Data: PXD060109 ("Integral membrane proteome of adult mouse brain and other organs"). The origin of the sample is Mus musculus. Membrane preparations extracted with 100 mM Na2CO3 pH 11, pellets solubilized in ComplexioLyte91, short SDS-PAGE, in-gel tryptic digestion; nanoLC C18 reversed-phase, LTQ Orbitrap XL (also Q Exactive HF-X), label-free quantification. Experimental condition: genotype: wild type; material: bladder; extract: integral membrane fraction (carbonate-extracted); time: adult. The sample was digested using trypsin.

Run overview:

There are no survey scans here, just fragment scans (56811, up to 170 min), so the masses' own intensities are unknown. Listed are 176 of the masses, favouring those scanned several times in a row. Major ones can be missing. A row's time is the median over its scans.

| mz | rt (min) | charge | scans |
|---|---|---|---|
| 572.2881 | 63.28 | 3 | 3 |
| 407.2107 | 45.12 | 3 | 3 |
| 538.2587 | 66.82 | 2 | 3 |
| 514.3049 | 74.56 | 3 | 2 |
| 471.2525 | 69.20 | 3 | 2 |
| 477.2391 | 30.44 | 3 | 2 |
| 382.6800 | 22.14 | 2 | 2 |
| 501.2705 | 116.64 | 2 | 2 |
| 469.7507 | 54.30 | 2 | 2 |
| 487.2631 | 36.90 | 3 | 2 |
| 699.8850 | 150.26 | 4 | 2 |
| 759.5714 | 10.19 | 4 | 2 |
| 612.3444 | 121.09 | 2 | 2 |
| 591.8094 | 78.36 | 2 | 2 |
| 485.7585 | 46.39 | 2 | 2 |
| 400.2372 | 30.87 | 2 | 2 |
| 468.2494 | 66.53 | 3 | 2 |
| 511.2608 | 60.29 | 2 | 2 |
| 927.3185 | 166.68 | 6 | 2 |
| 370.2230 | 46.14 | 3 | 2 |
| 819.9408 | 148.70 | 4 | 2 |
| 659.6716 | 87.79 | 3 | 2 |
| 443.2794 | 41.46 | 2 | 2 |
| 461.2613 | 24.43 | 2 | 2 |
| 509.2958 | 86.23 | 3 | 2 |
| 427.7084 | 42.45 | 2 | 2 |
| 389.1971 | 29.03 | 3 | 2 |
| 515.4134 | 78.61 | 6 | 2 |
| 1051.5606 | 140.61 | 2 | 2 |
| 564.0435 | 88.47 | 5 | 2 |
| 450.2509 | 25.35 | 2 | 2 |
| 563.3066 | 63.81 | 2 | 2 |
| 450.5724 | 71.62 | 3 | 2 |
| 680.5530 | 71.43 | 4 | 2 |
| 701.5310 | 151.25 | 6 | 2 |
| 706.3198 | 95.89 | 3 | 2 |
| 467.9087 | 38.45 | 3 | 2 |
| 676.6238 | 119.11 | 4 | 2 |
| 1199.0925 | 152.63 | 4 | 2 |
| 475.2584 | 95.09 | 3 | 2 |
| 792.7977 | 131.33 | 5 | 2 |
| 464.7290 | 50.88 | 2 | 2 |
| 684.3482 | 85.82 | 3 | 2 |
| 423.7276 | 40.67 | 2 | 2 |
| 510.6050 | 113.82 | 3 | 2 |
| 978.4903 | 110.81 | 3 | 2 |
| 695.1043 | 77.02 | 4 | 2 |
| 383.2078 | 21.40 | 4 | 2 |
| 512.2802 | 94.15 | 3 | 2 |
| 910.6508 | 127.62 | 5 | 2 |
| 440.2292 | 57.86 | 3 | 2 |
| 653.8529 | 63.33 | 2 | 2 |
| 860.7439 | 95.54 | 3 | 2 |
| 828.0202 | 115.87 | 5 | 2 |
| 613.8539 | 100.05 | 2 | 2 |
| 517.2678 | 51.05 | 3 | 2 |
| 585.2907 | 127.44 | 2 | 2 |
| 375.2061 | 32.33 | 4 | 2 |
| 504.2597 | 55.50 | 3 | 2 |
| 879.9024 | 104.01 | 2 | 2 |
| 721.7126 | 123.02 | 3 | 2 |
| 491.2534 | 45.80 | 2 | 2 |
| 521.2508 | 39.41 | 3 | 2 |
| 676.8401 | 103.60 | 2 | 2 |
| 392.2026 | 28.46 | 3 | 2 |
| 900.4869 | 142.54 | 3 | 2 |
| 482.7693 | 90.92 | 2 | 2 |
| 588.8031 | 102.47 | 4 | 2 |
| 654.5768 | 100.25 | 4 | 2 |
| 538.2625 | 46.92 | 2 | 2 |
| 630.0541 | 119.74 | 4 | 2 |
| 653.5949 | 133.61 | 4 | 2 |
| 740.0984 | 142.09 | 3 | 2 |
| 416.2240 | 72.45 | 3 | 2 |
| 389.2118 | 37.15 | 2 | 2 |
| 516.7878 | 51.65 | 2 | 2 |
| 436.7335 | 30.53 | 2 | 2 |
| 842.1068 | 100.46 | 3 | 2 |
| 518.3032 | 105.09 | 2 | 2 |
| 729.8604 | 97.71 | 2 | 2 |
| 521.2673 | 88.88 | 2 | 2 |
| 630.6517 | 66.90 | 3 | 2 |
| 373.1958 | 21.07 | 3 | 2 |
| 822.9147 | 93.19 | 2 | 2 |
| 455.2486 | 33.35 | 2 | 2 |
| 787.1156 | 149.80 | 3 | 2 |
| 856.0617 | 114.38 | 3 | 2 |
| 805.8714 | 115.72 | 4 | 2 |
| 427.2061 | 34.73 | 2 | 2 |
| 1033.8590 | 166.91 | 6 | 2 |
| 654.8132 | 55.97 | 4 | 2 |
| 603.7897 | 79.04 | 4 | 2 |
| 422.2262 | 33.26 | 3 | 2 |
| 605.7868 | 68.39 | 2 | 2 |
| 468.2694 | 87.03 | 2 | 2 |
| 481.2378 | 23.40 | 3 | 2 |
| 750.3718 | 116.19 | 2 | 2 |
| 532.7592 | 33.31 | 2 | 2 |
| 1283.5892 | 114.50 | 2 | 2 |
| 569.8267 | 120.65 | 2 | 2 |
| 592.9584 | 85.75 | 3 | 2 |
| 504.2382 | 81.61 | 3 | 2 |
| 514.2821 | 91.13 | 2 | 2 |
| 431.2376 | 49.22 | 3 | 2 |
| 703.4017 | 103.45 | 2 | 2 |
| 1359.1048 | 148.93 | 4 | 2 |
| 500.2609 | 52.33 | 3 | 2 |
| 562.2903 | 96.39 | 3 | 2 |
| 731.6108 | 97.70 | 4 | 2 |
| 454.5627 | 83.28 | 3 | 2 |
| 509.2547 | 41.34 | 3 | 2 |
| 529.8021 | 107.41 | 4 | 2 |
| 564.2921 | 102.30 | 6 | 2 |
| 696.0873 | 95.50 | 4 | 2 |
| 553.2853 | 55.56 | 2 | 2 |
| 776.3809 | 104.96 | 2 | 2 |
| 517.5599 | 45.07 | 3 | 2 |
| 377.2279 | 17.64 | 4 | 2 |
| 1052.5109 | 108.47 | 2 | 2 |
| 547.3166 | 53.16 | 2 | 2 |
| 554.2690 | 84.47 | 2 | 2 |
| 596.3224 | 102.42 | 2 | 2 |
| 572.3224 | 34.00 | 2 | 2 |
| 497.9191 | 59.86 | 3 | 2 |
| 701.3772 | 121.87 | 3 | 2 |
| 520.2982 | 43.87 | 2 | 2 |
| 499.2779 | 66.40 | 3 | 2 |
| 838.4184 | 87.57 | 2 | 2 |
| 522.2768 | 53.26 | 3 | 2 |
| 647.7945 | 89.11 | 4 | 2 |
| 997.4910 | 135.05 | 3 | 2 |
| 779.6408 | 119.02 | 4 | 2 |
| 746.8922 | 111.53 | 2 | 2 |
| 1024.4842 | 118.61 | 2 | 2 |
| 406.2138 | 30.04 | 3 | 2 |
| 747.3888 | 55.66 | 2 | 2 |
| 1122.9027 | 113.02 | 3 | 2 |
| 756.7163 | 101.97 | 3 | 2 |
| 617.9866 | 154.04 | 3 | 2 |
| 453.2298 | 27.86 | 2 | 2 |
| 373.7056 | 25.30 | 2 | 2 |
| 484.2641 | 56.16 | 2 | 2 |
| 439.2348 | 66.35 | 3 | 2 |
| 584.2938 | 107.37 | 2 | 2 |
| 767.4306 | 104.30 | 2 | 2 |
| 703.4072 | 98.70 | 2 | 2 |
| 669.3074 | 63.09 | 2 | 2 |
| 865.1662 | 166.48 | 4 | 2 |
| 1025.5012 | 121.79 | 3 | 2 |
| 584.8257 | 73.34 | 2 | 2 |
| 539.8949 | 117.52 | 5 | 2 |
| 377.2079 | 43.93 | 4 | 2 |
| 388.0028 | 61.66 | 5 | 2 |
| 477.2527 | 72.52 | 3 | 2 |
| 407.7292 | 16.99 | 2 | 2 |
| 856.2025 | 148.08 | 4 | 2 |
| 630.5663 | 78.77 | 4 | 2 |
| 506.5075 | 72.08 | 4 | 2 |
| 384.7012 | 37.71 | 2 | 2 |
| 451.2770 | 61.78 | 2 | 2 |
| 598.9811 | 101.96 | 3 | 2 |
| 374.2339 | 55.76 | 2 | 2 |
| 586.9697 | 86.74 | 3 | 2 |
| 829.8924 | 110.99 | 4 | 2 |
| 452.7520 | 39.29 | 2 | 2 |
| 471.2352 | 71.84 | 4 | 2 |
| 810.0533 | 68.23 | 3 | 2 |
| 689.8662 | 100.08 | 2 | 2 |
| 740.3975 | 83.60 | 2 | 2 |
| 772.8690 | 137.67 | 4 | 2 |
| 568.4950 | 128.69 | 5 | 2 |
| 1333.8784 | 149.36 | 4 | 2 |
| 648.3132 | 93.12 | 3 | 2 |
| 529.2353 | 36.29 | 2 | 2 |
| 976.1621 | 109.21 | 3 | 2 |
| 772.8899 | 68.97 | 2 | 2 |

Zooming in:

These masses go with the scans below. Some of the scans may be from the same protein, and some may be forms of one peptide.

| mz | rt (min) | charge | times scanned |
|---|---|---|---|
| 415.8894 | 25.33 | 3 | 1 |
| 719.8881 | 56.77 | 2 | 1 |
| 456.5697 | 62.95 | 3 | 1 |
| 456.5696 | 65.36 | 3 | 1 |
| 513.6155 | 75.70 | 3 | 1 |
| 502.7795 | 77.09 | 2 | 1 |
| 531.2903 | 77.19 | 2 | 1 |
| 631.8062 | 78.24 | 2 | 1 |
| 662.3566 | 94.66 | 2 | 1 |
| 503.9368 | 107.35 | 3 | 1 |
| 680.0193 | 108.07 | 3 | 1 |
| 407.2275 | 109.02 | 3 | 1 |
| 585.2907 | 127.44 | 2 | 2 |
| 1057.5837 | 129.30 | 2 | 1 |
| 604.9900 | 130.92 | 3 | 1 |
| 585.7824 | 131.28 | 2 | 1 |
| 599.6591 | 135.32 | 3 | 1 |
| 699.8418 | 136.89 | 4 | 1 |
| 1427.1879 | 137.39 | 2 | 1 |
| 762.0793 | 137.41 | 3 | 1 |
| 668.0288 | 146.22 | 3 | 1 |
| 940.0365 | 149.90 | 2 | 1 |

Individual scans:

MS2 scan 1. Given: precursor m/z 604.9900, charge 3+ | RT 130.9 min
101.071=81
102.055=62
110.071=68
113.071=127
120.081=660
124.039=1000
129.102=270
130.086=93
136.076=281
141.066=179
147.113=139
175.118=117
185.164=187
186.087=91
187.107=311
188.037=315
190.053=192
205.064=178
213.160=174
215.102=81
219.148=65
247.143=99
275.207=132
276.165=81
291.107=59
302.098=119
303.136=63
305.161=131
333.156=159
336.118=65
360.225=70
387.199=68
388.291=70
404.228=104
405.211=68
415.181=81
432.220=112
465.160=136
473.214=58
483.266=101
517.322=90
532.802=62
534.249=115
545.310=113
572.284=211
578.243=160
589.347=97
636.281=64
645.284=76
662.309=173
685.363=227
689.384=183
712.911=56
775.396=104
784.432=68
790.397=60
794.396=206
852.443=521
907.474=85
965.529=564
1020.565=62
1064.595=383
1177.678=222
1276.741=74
Interpreted peaks:
102.055 immonium E
120.081 immonium F
129.102 y1-H2O
130.086 y1-NH3
136.076 immonium Y
141.066 b2-CH4SO
147.113 y1
186.087 int(GGA)
205.064 b2
275.207 y2
333.156 int(GGAF)
360.225 int(FVL)
388.291 y3
415.181 int(D(+57.02)EI)
465.160 int(YD(+57.02)E)
473.214 b6-CH4SO
483.266 y7²⁺
532.802 y8²⁺
572.284 b7-CH4SO
578.243 int(LYD(+57.02)E)
589.347 y9²⁺
636.281 b7
685.363 b8-CH4SO
689.384 y5
784.432 b9-CH4SO
852.443 y6
965.529 y7
1064.595 y8
1177.678 y9
1276.741 y10
Call: GM(+15.99)GGAFVLVLYD(+57.02)EIKK
Reliability: 40%
Next best: GM(+15.99)GGAFVLVLYDE(+57.02)IKK [35%]
Protein: ADP/ATP translocase 1 (Slc25a4, P48962) (or a close relative), if the peptide is right

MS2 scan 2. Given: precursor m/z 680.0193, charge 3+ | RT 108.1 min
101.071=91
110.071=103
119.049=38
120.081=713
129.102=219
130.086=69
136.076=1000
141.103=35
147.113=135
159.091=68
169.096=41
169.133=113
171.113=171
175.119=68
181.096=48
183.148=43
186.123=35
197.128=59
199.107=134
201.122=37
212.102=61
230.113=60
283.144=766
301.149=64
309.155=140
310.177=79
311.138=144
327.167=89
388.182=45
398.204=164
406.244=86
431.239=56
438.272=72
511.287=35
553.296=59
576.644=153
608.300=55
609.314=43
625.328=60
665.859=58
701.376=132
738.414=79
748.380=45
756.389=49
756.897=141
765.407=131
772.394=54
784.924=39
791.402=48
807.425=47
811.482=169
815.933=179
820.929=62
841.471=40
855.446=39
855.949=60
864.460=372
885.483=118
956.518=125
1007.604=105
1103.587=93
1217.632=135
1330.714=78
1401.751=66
Interpreted peaks:
101.071 immonium Q
120.081 immonium F
129.102 y1-H2O
130.086 y1-NH3
136.076 immonium Y
147.113 y1
171.113 int(PT-CO)
181.096 int(PT-H2O)
199.107 int(PT)
212.102 int(TQ-H2O)
230.113 int(TQ)
283.144 a2
301.149 int(K(+57.02)D)
309.155 int(PTQ-H2O)
310.177 y2
311.138 b2
327.167 int(PTQ)
398.204 int(PTQA)
438.272 y3
511.287 int(PTQAL)
553.296 y4
576.644 y14³⁺
609.314 y9²⁺
625.328 int(PTQALN)
665.859 y10²⁺
701.376 y11²⁺
738.414 y5
756.897 y12-NH3²⁺
765.407 y12²⁺
807.425 y13-NH3²⁺
815.933 y13²⁺
855.446 y14-H2O²⁺
855.949 y14-H2O²⁺+i
864.460 y14²⁺
885.483 y6
956.518 y7
1103.587 y8
1217.632 y9
1330.714 y10
1401.751 y11
Call: YFPTQALNFAFK(+57.02)DKYK
Reliability: 85%
Protein: ADP/ATP translocase 1 (Slc25a4, P48962) (or a close relative)

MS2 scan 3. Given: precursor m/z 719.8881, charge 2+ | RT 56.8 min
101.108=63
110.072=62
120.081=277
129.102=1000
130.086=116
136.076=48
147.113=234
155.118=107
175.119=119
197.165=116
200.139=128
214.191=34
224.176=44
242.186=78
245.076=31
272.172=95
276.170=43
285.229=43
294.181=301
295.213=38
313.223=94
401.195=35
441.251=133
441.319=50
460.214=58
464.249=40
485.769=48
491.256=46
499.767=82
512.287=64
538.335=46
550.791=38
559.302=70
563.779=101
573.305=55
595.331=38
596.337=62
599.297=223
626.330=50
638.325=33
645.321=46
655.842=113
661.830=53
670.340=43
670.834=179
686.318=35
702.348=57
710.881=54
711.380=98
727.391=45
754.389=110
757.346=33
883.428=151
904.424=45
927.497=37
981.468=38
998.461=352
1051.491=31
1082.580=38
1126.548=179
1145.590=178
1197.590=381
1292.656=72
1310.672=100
Interpreted peaks:
101.108 a1
120.081 immonium F
129.102 y1-H2O
130.086 y1-NH3
147.113 y1
200.139 int(AK)
214.191 a2
224.176 b2-H2O
242.186 b2
245.076 int(DE)
276.170 y2-H2O
285.229 a3
294.181 y2
295.213 b3-H2O
313.223 b3
441.251 y3
441.319 b4
464.249 b9²⁺
491.256 b10-NH3²⁺
499.767 b10²⁺
512.287 y4
538.335 b5-H2O
563.779 y10²⁺
573.305 b11²⁺
599.297 y11²⁺
626.330 y5
638.325 b12-NH3²⁺
655.842 y12²⁺
710.881 p-H2O²⁺
711.380 p-NH3²⁺
754.389 y7
883.428 y8
927.497 b9
998.461 y9
1126.548 y10
1145.590 b11
1197.590 y11
1292.656 b12
1310.672 y12
Call: KIAKDEGANAFFK
Reliability: 99%
Protein: ADP/ATP translocase 1 (Slc25a4, P48962)

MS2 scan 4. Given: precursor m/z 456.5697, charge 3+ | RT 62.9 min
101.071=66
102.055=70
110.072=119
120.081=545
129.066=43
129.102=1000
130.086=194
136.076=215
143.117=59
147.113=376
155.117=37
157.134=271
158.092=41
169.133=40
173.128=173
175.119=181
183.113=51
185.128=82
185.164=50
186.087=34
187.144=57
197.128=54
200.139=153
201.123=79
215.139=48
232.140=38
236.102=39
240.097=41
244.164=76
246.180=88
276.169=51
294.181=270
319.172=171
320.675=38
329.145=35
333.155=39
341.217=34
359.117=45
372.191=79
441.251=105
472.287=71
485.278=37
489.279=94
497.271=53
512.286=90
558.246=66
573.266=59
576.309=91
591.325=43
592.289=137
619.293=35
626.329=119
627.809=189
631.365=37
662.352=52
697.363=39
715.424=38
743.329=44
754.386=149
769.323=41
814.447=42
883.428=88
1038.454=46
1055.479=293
Compared with scan 3, the neutral mass is about 71.07 Da lighter. Shared peaks include that scan's y1, y2, y3, y4, y5, y7 and y8. Shifted by that mass: scan 3's y10 to 1055.479 (y9 here).
Interpreted peaks:
101.071 int(GA-CO)
102.055 immonium E
120.081 immonium F
129.066 int(GA)
129.102 y1-H2O
130.086 y1-NH3
147.113 y1
157.134 a2
158.092 int(AN-CO)
185.128 b2
186.087 int(AN)
200.139 int(AK)
276.169 y2-H2O
294.181 y2
333.155 int(NAF)
359.117 int(D(+57.02)EG)
441.251 y3
512.286 y4
592.289 y10²⁺
619.293 y11-NH3²⁺
626.329 y5
627.809 y11²⁺
697.363 y6
754.386 y7
883.428 y8
1038.454 y9-NH3
1055.479 y9
Call: IAKD(+57.02)EGANAFFK
Reliability: 80%
Protein: ADP/ATP translocase 1 (Slc25a4, P48962), if the peptide is right

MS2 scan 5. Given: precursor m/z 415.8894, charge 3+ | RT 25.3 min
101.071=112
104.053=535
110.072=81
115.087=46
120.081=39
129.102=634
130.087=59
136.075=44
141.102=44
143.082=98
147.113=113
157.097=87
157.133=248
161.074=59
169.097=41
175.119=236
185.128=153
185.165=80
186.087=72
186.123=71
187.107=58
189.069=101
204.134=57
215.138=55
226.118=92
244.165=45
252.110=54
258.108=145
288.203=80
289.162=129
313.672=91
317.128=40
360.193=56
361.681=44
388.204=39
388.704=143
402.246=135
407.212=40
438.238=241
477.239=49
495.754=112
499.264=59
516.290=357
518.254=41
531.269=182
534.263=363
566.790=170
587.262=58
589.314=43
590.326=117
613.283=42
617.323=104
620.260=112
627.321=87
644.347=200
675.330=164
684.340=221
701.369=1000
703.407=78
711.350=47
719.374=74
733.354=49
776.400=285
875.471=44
Interpreted peaks:
101.071 immonium Q
157.133 a2
175.119 y1
185.128 b2
258.108 int(AAD)
360.193 y6²⁺
388.704 y7²⁺
438.238 y8²⁺
477.239 y4
495.754 y9²⁺
531.269 y10²⁺
534.263 y5
566.790 y11²⁺
701.369 y6-H2O
719.374 y6
776.400 y7
875.471 y8
Call: LAADVGK(+57.02)GSSQR
Reliability: 90%
Protein: ADP/ATP translocase 1 (Slc25a4, P48962)

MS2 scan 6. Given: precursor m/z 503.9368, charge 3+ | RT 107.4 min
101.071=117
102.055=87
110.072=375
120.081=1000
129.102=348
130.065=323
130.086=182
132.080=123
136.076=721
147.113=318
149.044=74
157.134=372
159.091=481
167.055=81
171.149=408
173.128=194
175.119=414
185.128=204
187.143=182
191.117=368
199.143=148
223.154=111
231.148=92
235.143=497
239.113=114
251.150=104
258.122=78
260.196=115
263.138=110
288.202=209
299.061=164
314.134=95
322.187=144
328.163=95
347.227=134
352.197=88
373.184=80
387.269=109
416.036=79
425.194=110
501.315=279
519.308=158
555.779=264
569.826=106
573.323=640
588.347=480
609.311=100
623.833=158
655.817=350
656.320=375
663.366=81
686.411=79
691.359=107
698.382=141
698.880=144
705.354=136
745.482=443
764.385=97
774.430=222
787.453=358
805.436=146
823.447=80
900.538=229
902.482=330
Interpreted peaks:
120.081 immonium F
159.091 immonium W
175.119 y1
288.202 y2
387.269 y3
501.315 y4
588.347 y5
698.382 y12²⁺
698.880 y12²⁺+i
774.430 y6
902.482 y8
Call: NAFFKGAWSNVLR
Reliability: 99%
Protein: ADP/ATP translocase 1 (Slc25a4, P48962)

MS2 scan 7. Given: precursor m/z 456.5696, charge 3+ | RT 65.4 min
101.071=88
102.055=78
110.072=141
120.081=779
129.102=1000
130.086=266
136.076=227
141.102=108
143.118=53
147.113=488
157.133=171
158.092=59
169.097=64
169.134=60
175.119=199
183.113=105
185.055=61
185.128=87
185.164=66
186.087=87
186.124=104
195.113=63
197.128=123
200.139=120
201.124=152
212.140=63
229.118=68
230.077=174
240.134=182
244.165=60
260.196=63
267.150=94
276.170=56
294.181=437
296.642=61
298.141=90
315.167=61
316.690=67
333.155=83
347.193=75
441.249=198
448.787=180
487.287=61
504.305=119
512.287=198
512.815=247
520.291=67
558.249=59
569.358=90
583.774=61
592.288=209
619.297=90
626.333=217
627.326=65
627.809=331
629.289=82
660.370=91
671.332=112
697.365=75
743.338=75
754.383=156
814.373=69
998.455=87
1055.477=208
Interpreted peaks:
120.081 immonium F
129.102 y1-H2O
130.086 y1-NH3
147.113 y1
157.133 a2
158.092 int(AN-CO)
185.128 b2
186.087 int(AN)
200.139 int(AK)
276.170 y2-H2O
294.181 y2
315.167 int(AKD)
333.155 int(NAF)
441.249 y3
512.287 y4
583.774 y10-NH3²⁺
592.288 y10²⁺
619.297 y11-NH3²⁺
626.333 y5
627.809 y11²⁺
671.332 b6
697.365 y6
754.383 y7
1055.477 y9
Call: IAKDE(+57.02)GANAFFK
Reliability: 30%
Next best: IAKD(+57.02)EGANAFFK [30%]; IAK(+57.02)DEGANAFFK [20%]
Protein: ADP/ATP translocase 1 (Slc25a4, P48962), if the peptide is right

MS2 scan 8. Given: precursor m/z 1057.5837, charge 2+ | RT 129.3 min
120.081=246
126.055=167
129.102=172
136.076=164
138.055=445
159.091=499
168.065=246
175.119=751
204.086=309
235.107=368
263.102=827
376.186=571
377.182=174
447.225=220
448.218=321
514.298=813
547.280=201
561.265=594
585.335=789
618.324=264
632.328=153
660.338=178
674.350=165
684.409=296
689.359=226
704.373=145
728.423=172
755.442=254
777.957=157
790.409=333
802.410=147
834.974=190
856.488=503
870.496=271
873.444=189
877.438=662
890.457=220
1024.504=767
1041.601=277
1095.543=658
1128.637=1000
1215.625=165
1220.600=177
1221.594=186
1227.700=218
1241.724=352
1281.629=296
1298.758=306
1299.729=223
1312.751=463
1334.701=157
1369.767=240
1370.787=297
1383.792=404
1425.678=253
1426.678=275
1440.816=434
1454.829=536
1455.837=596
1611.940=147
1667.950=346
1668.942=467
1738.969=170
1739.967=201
Interpreted peaks: nothing assigned
Call: no reliable match

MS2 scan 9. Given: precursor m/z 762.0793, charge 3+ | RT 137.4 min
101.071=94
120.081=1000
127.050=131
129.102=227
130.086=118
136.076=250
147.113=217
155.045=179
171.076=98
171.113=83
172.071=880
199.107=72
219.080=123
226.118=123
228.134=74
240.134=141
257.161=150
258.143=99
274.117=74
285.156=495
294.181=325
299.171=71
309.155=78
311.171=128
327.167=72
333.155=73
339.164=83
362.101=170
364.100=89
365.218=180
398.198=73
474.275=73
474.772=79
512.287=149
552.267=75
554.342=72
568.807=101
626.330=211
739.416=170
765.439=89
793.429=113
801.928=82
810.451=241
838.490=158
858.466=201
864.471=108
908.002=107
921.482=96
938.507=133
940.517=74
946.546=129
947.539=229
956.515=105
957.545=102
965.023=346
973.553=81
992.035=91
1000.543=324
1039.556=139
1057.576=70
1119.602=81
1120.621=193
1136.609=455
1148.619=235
Interpreted peaks:
101.071 immonium Q
120.081 immonium F
129.102 y1-H2O
130.086 y1-NH3
136.076 immonium Y
147.113 y1
155.045 b2-NH3
171.113 int(PT-CO)
172.071 b2
199.107 int(PT)
228.134 int(NL)
257.161 a3
285.156 b3
294.181 y2
299.171 int(NLA)
309.155 int(PTQ-H2O)
327.167 int(PTQ)
333.155 int(NFA)
339.164 b4-NH3
365.218 y3
512.287 y4
568.807 y10²⁺
626.330 y5
739.416 y6
793.429 y7-NH3
801.928 y13²⁺
810.451 y7
838.490 b8
858.466 y14²⁺
908.002 y15²⁺
921.482 y8-NH3
938.507 y8
956.515 y16-NH3²⁺
965.023 y16²⁺
992.035 y17-NH3²⁺
1000.543 y17²⁺
1039.556 y9
1120.621 a10
1136.609 y10
1148.619 b10
Call: GNLANVIRYFPTQALNFAFK
Reliability: 99%
Protein: ADP/ATP translocase 1 (Slc25a4, P48962) (or a close relative)

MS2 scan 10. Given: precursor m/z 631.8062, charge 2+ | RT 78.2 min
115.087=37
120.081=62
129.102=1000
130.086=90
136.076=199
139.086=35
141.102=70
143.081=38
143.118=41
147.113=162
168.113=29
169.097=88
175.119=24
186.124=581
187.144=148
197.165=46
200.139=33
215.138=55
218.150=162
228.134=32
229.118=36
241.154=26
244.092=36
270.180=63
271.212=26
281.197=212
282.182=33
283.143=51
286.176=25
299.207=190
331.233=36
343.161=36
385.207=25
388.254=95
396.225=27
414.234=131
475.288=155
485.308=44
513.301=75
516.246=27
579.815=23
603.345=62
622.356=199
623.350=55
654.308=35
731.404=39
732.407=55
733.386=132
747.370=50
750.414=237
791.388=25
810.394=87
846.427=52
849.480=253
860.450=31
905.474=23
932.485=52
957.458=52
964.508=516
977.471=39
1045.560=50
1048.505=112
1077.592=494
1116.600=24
Interpreted peaks:
115.087 a2
120.081 immonium F
129.102 y1-H2O
130.086 y1-NH3
136.076 immonium Y
143.081 b2
147.113 y1
200.139 y2-H2O
218.150 y2
654.308 y5
810.394 y7
957.458 y8
Call: AAYFGVYD(+57.02)TAK
Reliability: 40%
Protein: ADP/ATP translocase 1 (Slc25a4, P48962), if the peptide is right

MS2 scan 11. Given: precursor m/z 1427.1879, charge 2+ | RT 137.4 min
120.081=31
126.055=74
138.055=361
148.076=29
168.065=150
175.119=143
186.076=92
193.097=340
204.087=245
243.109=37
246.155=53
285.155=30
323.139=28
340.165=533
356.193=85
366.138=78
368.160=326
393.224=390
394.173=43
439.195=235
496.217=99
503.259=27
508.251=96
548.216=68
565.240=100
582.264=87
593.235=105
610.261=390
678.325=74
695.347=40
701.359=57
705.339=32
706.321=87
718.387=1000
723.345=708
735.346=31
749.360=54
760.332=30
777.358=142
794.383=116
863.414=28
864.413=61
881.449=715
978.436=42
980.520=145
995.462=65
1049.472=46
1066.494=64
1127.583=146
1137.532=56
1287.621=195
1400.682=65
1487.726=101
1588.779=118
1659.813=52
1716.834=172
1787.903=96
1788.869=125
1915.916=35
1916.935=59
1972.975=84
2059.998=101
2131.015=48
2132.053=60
Interpreted peaks:
120.081 immonium F
175.119 y1
193.097 a1
243.109 int(AGN)
246.155 y2
285.155 int(GNL)
340.165 a2
356.193 int(AGNL)
368.160 b2
393.224 y3
439.195 b3
496.217 b4
508.251 y4
582.264 a5
593.235 b5-NH3
610.261 b5
695.347 a6
701.359 y6-NH3
705.339 b6-H2O
706.321 b6-NH3
718.387 y6
723.345 b6
777.358 b7-NH3
794.383 b7
863.414 b8-H2O
864.413 y7-NH3
881.449 y7
978.436 b10-NH3
980.520 y8
995.462 b10
1049.472 b11-NH3
1066.494 b11
1127.583 y9
1137.532 b12
1287.621 y10
1400.682 y11
1487.726 y12
1588.779 y13
1659.813 y14
1716.834 y15
1787.903 y16
1915.916 y18
1916.935 y18+i
1972.975 y19
2059.998 y20
2131.015 y21
Call: (+57.02)-YFAGNLASGGAAGATSLC(+57.02)FVYPLDFAR
Reliability: 70%
Protein: ADP/ATP translocase 1 (Slc25a4, P48962) (or a close relative), if the peptide is right

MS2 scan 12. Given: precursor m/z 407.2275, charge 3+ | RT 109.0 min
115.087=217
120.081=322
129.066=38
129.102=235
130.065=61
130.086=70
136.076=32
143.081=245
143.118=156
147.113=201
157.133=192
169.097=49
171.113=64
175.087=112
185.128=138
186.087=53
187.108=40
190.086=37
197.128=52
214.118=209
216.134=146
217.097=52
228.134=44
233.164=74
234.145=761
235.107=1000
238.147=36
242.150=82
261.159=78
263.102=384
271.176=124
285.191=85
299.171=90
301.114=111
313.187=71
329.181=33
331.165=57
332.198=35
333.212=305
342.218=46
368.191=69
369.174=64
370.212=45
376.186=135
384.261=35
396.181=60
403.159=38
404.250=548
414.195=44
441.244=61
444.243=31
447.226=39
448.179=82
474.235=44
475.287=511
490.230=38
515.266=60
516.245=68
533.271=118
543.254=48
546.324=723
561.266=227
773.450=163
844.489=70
Interpreted peaks:
115.087 int(AA-CO)
120.081 immonium F
129.066 int(AG)
129.102 y1-H2O
130.086 y1-NH3
143.081 int(AA)
143.118 int(GI-CO)
147.113 y1
157.133 int(LA-CO)
169.097 int(VS-H2O)
171.113 int(GI)
185.128 int(LA)
186.087 int(AGG)
187.108 int(VS)
214.118 int(AAA)
216.134 y2-H2O
228.134 int(GGI)
233.164 int(FL-CO)
234.145 y2
235.107 a2
238.147 y5²⁺
242.150 int(LAG)
261.159 int(FL)
263.102 b2
299.171 int(LAGG)
313.187 int(GIAA)
329.181 int(AAVS)
332.198 int(FLA)
333.212 y3
376.186 b3
404.250 y4
447.226 b4
475.287 y5
533.271 a6
543.254 b6-H2O
546.324 y6
561.266 b6
773.450 y9
844.489 y10
Call: DFLAGGIAAAVSK
Reliability: 99%
Protein: ADP/ATP translocase 1 (Slc25a4, P48962)

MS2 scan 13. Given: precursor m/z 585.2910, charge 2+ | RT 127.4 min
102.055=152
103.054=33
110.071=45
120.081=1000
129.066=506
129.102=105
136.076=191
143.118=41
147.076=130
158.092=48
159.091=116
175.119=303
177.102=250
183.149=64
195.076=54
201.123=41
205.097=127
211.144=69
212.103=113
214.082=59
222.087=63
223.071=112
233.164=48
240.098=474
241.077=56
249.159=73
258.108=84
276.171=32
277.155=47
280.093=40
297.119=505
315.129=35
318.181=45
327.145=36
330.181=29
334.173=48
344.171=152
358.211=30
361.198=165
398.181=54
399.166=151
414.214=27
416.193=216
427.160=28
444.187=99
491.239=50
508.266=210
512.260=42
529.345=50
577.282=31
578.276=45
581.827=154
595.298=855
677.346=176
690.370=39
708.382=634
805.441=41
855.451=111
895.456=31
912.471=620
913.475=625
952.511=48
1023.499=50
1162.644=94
Interpreted peaks:
102.055 a1
120.081 immonium F
158.092 y1-NH3
159.091 immonium W
175.119 y1
201.123 int(LS)
240.098 b2-H2O
258.108 b2
297.119 b3-H2O
315.129 b3
344.171 y2-NH3
361.198 y2
444.187 b4-H2O
491.239 y3-NH3
508.266 y3
512.260 y8-NH3²⁺
577.282 y4-H2O
578.276 y4-NH3
595.298 y4
690.370 y5-H2O
708.382 y5
855.451 y6
912.471 y7
913.475 y7+i
1023.499 y8-NH3
Call: EQGFLSFWR
Reliability: 99%
Protein: ADP/ATP translocase 1 (Slc25a4, P48962)
Apparently also in the isolation window: FGLYLPLFKPSASTSK (3+, m/z 585.99): b2 205.097, b3 318.181, y7 677.346, y8 805.441, y9 952.511, y11 1162.644

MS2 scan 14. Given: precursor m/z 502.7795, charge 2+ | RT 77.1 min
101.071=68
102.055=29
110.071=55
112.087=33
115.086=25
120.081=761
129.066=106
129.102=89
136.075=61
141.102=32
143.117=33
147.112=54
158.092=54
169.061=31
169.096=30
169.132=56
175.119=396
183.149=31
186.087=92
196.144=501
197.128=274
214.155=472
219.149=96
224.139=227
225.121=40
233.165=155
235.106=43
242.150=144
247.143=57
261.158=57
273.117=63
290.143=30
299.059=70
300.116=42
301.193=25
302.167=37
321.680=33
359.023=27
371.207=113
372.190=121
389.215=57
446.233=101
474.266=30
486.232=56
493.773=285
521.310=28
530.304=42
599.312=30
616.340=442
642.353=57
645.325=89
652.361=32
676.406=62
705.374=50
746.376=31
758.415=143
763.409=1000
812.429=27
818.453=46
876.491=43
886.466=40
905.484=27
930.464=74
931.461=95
Interpreted peaks:
101.071 a1
112.087 immonium R-NH3
120.081 immonium F
158.092 y1-NH3
175.119 y1
214.155 a2
224.139 b2-H2O
225.121 b2-NH3
233.165 int(IF-CO)
242.150 b2
261.158 int(IF)
273.117 y2-NH3
290.143 y2
371.207 b3-H2O
372.190 b3-NH3
389.215 b3
446.233 y4
486.232 y5-NH3
493.773 p-H2O²⁺
599.312 b6-NH3
616.340 b6
746.376 y7-NH3
763.409 y7
812.429 b8-H2O
876.491 y8
Call: QIFLGGVDR
Reliability: 99%
Protein: ADP/ATP translocase 1 (Slc25a4, P48962)

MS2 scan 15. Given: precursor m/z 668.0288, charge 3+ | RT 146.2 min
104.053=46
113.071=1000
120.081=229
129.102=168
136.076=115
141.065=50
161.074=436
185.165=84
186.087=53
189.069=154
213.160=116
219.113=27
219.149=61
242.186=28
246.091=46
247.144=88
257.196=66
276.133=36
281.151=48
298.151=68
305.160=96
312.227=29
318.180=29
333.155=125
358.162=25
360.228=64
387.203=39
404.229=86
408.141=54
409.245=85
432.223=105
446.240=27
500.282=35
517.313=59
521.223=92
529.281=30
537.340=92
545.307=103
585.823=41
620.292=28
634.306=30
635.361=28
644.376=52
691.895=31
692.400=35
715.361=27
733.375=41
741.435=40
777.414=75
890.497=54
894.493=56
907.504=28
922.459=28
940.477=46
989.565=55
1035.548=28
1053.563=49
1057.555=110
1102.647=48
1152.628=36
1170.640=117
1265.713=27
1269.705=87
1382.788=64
Interpreted peaks:
104.053 immonium M
120.081 immonium F
136.076 immonium Y
161.074 a2
186.087 int(GGA)
189.069 b2
246.091 b3
276.133 int(GAF)
281.151 y2
312.227 int(VLV)
318.180 int(AFV)
333.155 int(GGAF)
358.162 int(DEI)
360.228 int(FVL)
408.141 int(YDE)
409.245 y3
521.223 b6
529.281 y8²⁺
537.340 y4
585.823 y9²⁺
620.292 b7
635.361 y10²⁺
691.895 y11²⁺
692.400 y11²⁺+i
715.361 b8-H2O
733.375 b8
741.435 y12²⁺
894.493 y7
907.504 y16²⁺
1057.555 y8
1152.628 y9-H2O
1170.640 y9
1269.705 y10
1382.788 y11
Call: GMGGAFVLVLYDEIKKYV
Reliability: 99%
Protein: ADP/ATP translocase 1 (Slc25a4, P48962)

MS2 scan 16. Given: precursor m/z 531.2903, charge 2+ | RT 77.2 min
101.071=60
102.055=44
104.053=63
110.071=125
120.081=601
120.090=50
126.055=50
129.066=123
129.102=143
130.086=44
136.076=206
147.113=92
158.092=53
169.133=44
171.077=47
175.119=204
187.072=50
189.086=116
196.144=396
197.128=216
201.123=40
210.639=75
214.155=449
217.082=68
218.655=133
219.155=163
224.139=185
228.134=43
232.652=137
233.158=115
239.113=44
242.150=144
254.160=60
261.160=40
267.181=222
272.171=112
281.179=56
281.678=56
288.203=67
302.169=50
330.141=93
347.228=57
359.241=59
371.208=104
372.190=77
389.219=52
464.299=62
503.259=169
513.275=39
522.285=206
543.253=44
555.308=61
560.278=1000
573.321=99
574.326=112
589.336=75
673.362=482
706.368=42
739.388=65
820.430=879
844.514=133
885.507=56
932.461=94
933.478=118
Against scan 14, this peptide measures about 57.02 Da heavier. Shared peaks include that scan's b2, b3 and y1. Moved by the same mass: that scan's y4 to 503.259, y7 to 820.430.
Interpreted peaks:
101.071 a1
120.081 immonium F
158.092 y1-NH3
175.119 y1
214.155 a2
224.139 b2-H2O
228.134 int(LGG)
242.150 b2
261.160 int(IF)
330.141 y2-NH3
371.208 b3-H2O
372.190 b3-NH3
389.219 b3
503.259 y4
522.285 p-H2O²⁺
543.253 y5-NH3
560.278 y5
673.362 y6
820.430 y7
Call: QIFLGGVD(+57.02)R
Reliability: 75%
Protein: ADP/ATP translocase 1 (Slc25a4, P48962), if the peptide is right

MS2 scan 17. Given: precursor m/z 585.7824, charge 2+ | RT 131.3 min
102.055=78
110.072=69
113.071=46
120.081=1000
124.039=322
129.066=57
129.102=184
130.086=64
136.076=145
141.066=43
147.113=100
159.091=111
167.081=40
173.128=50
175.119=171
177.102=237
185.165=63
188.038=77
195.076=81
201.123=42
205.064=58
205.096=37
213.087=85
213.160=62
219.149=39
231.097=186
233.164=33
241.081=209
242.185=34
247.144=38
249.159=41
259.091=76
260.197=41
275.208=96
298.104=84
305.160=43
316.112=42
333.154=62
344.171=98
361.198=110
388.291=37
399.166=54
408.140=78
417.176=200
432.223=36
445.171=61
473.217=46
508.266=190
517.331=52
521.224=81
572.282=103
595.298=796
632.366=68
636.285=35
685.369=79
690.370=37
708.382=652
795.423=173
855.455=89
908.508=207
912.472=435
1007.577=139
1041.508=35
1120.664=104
Relative to scan 13, this peptide measures about 0.98 Da heavier. Recurring here: scan 13's y1, y2, y3, y4, y5, y6 and y7. Moved by the same mass: that scan's b2 to 259.091, b3 to 316.112.
Interpreted peaks:
102.055 a1
120.081 immonium F
159.091 immonium W
173.128 int(LS-CO)
175.119 y1
177.102 int(GF-CO)
201.123 int(LS)
205.096 int(GF)
231.097 a2
241.081 b2-H2O
259.091 b2
298.104 b3-H2O
316.112 b3
344.171 y2-NH3
361.198 y2
445.171 b4-H2O
508.266 y3
595.298 y4
690.370 y5-H2O
708.382 y5
855.455 y6
912.472 y7
1041.508 y8
Call: EQ(+0.98)GFLSFWR
Reliability: 99%
Protein: ADP/ATP translocase 1 (Slc25a4, P48962)

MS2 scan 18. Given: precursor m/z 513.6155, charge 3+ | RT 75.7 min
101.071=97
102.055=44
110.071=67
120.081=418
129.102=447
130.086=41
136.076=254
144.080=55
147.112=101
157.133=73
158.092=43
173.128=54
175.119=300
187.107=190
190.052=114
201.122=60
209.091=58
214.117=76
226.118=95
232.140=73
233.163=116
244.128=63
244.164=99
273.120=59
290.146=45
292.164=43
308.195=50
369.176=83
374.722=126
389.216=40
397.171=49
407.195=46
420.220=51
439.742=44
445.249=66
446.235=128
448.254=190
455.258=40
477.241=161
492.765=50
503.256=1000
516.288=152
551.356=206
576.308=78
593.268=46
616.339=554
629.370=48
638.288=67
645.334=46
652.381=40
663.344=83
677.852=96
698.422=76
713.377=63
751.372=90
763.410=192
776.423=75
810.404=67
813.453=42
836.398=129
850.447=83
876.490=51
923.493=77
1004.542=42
Against scan 14, the neutral mass is about 534.28 Da heavier. The peaks in common include that scan's y1, y2, y4, y7 and y8. Shifted by that mass: that scan's b2 to 776.423 (b6 here), b3 to 923.493 (b7 here).
Interpreted peaks:
101.071 immonium Q
120.081 immonium F
136.076 immonium Y
158.092 y1-NH3
175.119 y1
214.117 int(GGV)
226.118 b2-H2O
244.128 b2
273.120 y2-NH3
290.146 y2
292.164 int(KY)
389.216 y3
407.195 b3
420.220 int(YKQ)
446.235 y4
503.256 y5
616.339 y6
645.334 b5-H2O
663.344 b5
763.410 y7
776.423 b6
876.490 y8
923.493 b7
1004.542 y9
Call: DKYKQIFLGGVDR
Reliability: 98%
Protein: ADP/ATP translocase 1 (Slc25a4, P48962)

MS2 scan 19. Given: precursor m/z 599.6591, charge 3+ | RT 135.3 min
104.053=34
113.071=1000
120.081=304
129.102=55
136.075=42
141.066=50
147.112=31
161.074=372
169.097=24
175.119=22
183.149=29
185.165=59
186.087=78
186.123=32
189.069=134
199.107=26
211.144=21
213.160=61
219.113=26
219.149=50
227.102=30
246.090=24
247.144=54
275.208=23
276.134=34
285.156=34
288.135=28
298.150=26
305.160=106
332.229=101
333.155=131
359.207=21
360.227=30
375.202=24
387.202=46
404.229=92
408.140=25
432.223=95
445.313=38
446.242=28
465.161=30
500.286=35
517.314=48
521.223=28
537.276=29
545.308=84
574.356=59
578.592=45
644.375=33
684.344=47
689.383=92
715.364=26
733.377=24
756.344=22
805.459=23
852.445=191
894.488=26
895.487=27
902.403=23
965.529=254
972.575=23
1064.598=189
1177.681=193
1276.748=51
Against scan 15, the neutral mass is about 205.11 Da lighter. Shared peaks include scan 15's b2 and b3. Shifted by that mass: that scan's y4 to 332.229 (y2 here), y7 to 689.383 (y5 here), y8 to 852.445 (y6 here), y9 to 965.529 (y7 here), y10 to 1064.598 (y8 here).
Interpreted peaks:
104.053 immonium M
120.081 immonium F
129.102 y1-H2O
136.075 immonium Y
147.112 y1
161.074 a2
185.165 int(VL-CO)
186.087 int(GGA)
189.069 b2
213.160 int(VL)
219.113 int(AF)
219.149 int(FV-CO)
246.090 b3
247.144 int(FV)
276.134 int(GAF)
332.229 y2
333.155 int(GGAF)
360.227 int(FVL)
375.202 int(GAFV)
408.140 int(YDE)
445.313 y3
521.223 int(LYDE)
574.356 y4
689.383 y5
715.364 b8-H2O
852.445 y6
965.529 y7
1064.598 y8
1177.681 y9
1276.748 y10
Call: GMGGAFVLVLYDEIK(+57.02)K
Reliability: 70%
Protein: ADP/ATP translocase 1 (Slc25a4, P48962) (or a close relative), if the peptide is right

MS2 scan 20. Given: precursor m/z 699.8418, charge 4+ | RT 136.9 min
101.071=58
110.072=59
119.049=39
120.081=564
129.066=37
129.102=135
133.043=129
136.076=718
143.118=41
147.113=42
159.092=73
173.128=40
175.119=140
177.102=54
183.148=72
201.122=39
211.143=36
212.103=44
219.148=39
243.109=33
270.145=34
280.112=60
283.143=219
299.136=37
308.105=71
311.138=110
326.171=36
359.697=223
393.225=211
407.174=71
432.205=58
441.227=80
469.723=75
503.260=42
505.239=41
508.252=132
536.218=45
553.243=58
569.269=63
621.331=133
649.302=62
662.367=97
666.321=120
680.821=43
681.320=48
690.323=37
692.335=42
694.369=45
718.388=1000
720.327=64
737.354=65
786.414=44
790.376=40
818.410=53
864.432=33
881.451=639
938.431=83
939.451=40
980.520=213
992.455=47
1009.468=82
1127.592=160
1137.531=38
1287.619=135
Interpreted peaks:
101.071 int(AG-CO)
120.081 immonium F
129.066 int(AG)
133.043 immonium C(cam)
136.076 immonium Y
173.128 int(SL-CO)
175.119 y1
183.148 int(PL-CO)
201.122 int(SL)
211.143 int(PL)
243.109 int(AGN)
280.112 int(C(+57.02)F-CO)
283.143 a2
308.105 int(C(+57.02)F)
311.138 b2
326.171 int(PLD)
359.697 y6²⁺
393.225 y3
407.174 int(C(+57.02)FV)
441.227 y7²⁺
508.252 y4
536.218 b5-NH3
553.243 b5
621.331 y5
649.302 b6-NH3
666.321 b6
692.335 y11-NH3²⁺
718.388 y6
720.327 b7-NH3
737.354 b7
864.432 y7-NH3
881.451 y7
938.431 b10
980.520 y8
992.455 b11-NH3
1009.468 b11
1127.592 y9
1137.531 b13
1287.619 y10
Call: YFAGNLASGGAAGATSLC(+57.02)FVYPLDFAR
Reliability: 99%
Protein: ADP/ATP translocase 1 (Slc25a4, P48962) (or a close relative)

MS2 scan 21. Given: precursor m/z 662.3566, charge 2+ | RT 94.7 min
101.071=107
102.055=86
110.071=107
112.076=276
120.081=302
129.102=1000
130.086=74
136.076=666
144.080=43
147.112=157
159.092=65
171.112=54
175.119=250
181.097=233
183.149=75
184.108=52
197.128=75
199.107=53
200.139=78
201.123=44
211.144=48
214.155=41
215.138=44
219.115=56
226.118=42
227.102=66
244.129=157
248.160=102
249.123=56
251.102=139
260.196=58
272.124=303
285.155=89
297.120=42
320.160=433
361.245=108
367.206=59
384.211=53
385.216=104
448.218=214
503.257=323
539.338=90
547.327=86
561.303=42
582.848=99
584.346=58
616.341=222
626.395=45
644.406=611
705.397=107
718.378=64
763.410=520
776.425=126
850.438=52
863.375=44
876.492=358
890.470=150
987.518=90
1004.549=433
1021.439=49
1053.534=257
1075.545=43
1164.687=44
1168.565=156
Compared with scan 18, this peptide measures about 215.13 Da lighter. Shared peaks include scan 18's y1, y5, y6, y7, y8 and y9. Moved by the same mass: scan 18's b5 to 448.218 (b3 here), b6 to 561.303 (b4 here).
Interpreted peaks:
101.071 immonium Q
120.081 immonium F
136.076 immonium Y
175.119 y1
272.124 int(GVD)
320.160 b2
448.218 b3
503.257 y5
561.303 b4
616.341 y6
763.410 y7
876.492 y8
987.518 y9-NH3
1004.549 y9
Call: YK(+27.99)QIFLGGVDR
Reliability: 60%
Next best: (+27.99)-YKQIFLGGVDR [30%]
Protein: ADP/ATP translocase 1 (Slc25a4, P48962)

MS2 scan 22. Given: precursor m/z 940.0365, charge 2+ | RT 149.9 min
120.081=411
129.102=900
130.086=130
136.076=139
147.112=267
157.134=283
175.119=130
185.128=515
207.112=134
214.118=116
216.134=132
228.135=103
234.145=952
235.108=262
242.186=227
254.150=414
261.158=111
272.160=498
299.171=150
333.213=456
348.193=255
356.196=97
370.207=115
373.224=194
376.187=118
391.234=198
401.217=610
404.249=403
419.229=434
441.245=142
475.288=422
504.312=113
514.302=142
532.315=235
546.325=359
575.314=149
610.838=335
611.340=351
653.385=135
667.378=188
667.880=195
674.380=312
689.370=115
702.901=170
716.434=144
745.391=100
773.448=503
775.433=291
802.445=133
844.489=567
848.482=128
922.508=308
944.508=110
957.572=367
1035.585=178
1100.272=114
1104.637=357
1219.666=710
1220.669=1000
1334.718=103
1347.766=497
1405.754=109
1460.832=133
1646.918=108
Compared with scan 12, this peptide measures about 659.40 Da heavier. Shared peaks include scan 12's y1, y2, y3, y4, y5, y6, y9 and y10. Shifted by that mass: that scan's b2 to 922.508 (b8 here), b3 to 1035.585 (b9 here), b6 to 1220.669 (b12 here).
Interpreted peaks:
120.081 immonium F
129.102 y1-H2O
130.086 y1-NH3
147.112 y1
157.134 a2
185.128 b2
207.112 int(SF-CO)
214.118 int(AAA)
216.134 y2-H2O
228.135 int(GGI)
234.145 y2
235.108 int(SF)
242.186 int(LK)
254.150 b3-H2O
261.158 int(FL)
272.160 b3
299.171 int(LAGG)
333.213 y3
348.193 int(LSF)
376.187 int(DFL)
391.234 a4
401.217 b4-H2O
404.249 y4
419.229 b4
475.288 y5
514.302 b5-H2O
532.315 b5
546.325 y6
610.838 b12²⁺
611.340 b12²⁺+i
667.378 b13²⁺
667.880 b13²⁺+i
674.380 y14²⁺
702.901 b14²⁺
716.434 y8
773.448 y9
775.433 b7
844.489 y10
922.508 b8
957.572 y11
1035.585 b9
1104.637 y12
1219.666 y13
1220.669 b12
1347.766 y14
1460.832 y15
Call: ALSFLKDFLAGGIAAAVSK
Reliability: 99%
Protein: ADP/ATP translocase 1 (Slc25a4, P48962)

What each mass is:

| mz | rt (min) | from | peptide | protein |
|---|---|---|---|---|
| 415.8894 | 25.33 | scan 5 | LAADVGK(+57.02)GSSQR | Slc25a4 |
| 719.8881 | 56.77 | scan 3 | KIAKDEGANAFFK | Slc25a4 |
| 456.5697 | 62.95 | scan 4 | IAKD(+57.02)EGANAFFK (uncertain) | Slc25a4, if the peptide is right |
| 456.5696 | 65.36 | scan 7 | IAKDE(+57.02)GANAFFK (only a guess) | Slc25a4, if the peptide is right |
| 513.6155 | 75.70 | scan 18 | DKYKQIFLGGVDR | Slc25a4 |
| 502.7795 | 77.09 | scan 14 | QIFLGGVDR | Slc25a4 |
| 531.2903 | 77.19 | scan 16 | QIFLGGVD(+57.02)R (uncertain) | Slc25a4, if the peptide is right |
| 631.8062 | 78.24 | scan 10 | AAYFGVYD(+57.02)TAK (only a guess) | Slc25a4, if the peptide is right |
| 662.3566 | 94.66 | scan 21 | YK(+27.99)QIFLGGVDR (site uncertain) | Slc25a4 |
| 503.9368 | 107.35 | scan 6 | NAFFKGAWSNVLR | Slc25a4 |
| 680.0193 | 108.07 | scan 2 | YFPTQALNFAFK(+57.02)DKYK | Slc25a4 (or a close relative) |
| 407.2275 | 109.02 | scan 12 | DFLAGGIAAAVSK | Slc25a4 |
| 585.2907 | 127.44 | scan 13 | EQGFLSFWR | Slc25a4 |
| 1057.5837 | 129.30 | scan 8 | unlabelled | - |
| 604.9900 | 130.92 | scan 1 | GM(+15.99)GGAFVLVLYD(+57.02)EIKK (only a guess) | Slc25a4 (or a close relative), if the peptide is right |
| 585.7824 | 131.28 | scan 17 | EQ(+0.98)GFLSFWR | Slc25a4 |
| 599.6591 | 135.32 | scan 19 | GMGGAFVLVLYDEIK(+57.02)K (uncertain) | Slc25a4 (or a close relative), if the peptide is right |
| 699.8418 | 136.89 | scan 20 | YFAGNLASGGAAGATSLC(+57.02)FVYPLDFAR | Slc25a4 (or a close relative) |
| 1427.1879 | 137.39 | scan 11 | (+57.02)-YFAGNLASGGAAGATSLC(+57.02)FVYPLDFAR (uncertain) | Slc25a4 (or a close relative), if the peptide is right |
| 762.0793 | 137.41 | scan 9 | GNLANVIRYFPTQALNFAFK | Slc25a4 (or a close relative) |
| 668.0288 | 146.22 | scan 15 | GMGGAFVLVLYDEIKKYV | Slc25a4 |
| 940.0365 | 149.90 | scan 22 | ALSFLKDFLAGGIAAAVSK | Slc25a4 |

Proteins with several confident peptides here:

- Scans 2, 3, 5, 6, 9, 12, 13, 14, 15, 17, 18, 20, 21 and 22: 13 peptides of ADP/ATP translocase 1 (Slc25a4, P48962). These scans cover residues 5-23, 64-105, 112-138, 141-152 and 260-298 of its 298 residues. 3 of the peptides could also come from a close relative. Scans 1, 4, 7, 10, 11, 16 and 19 may belong here too.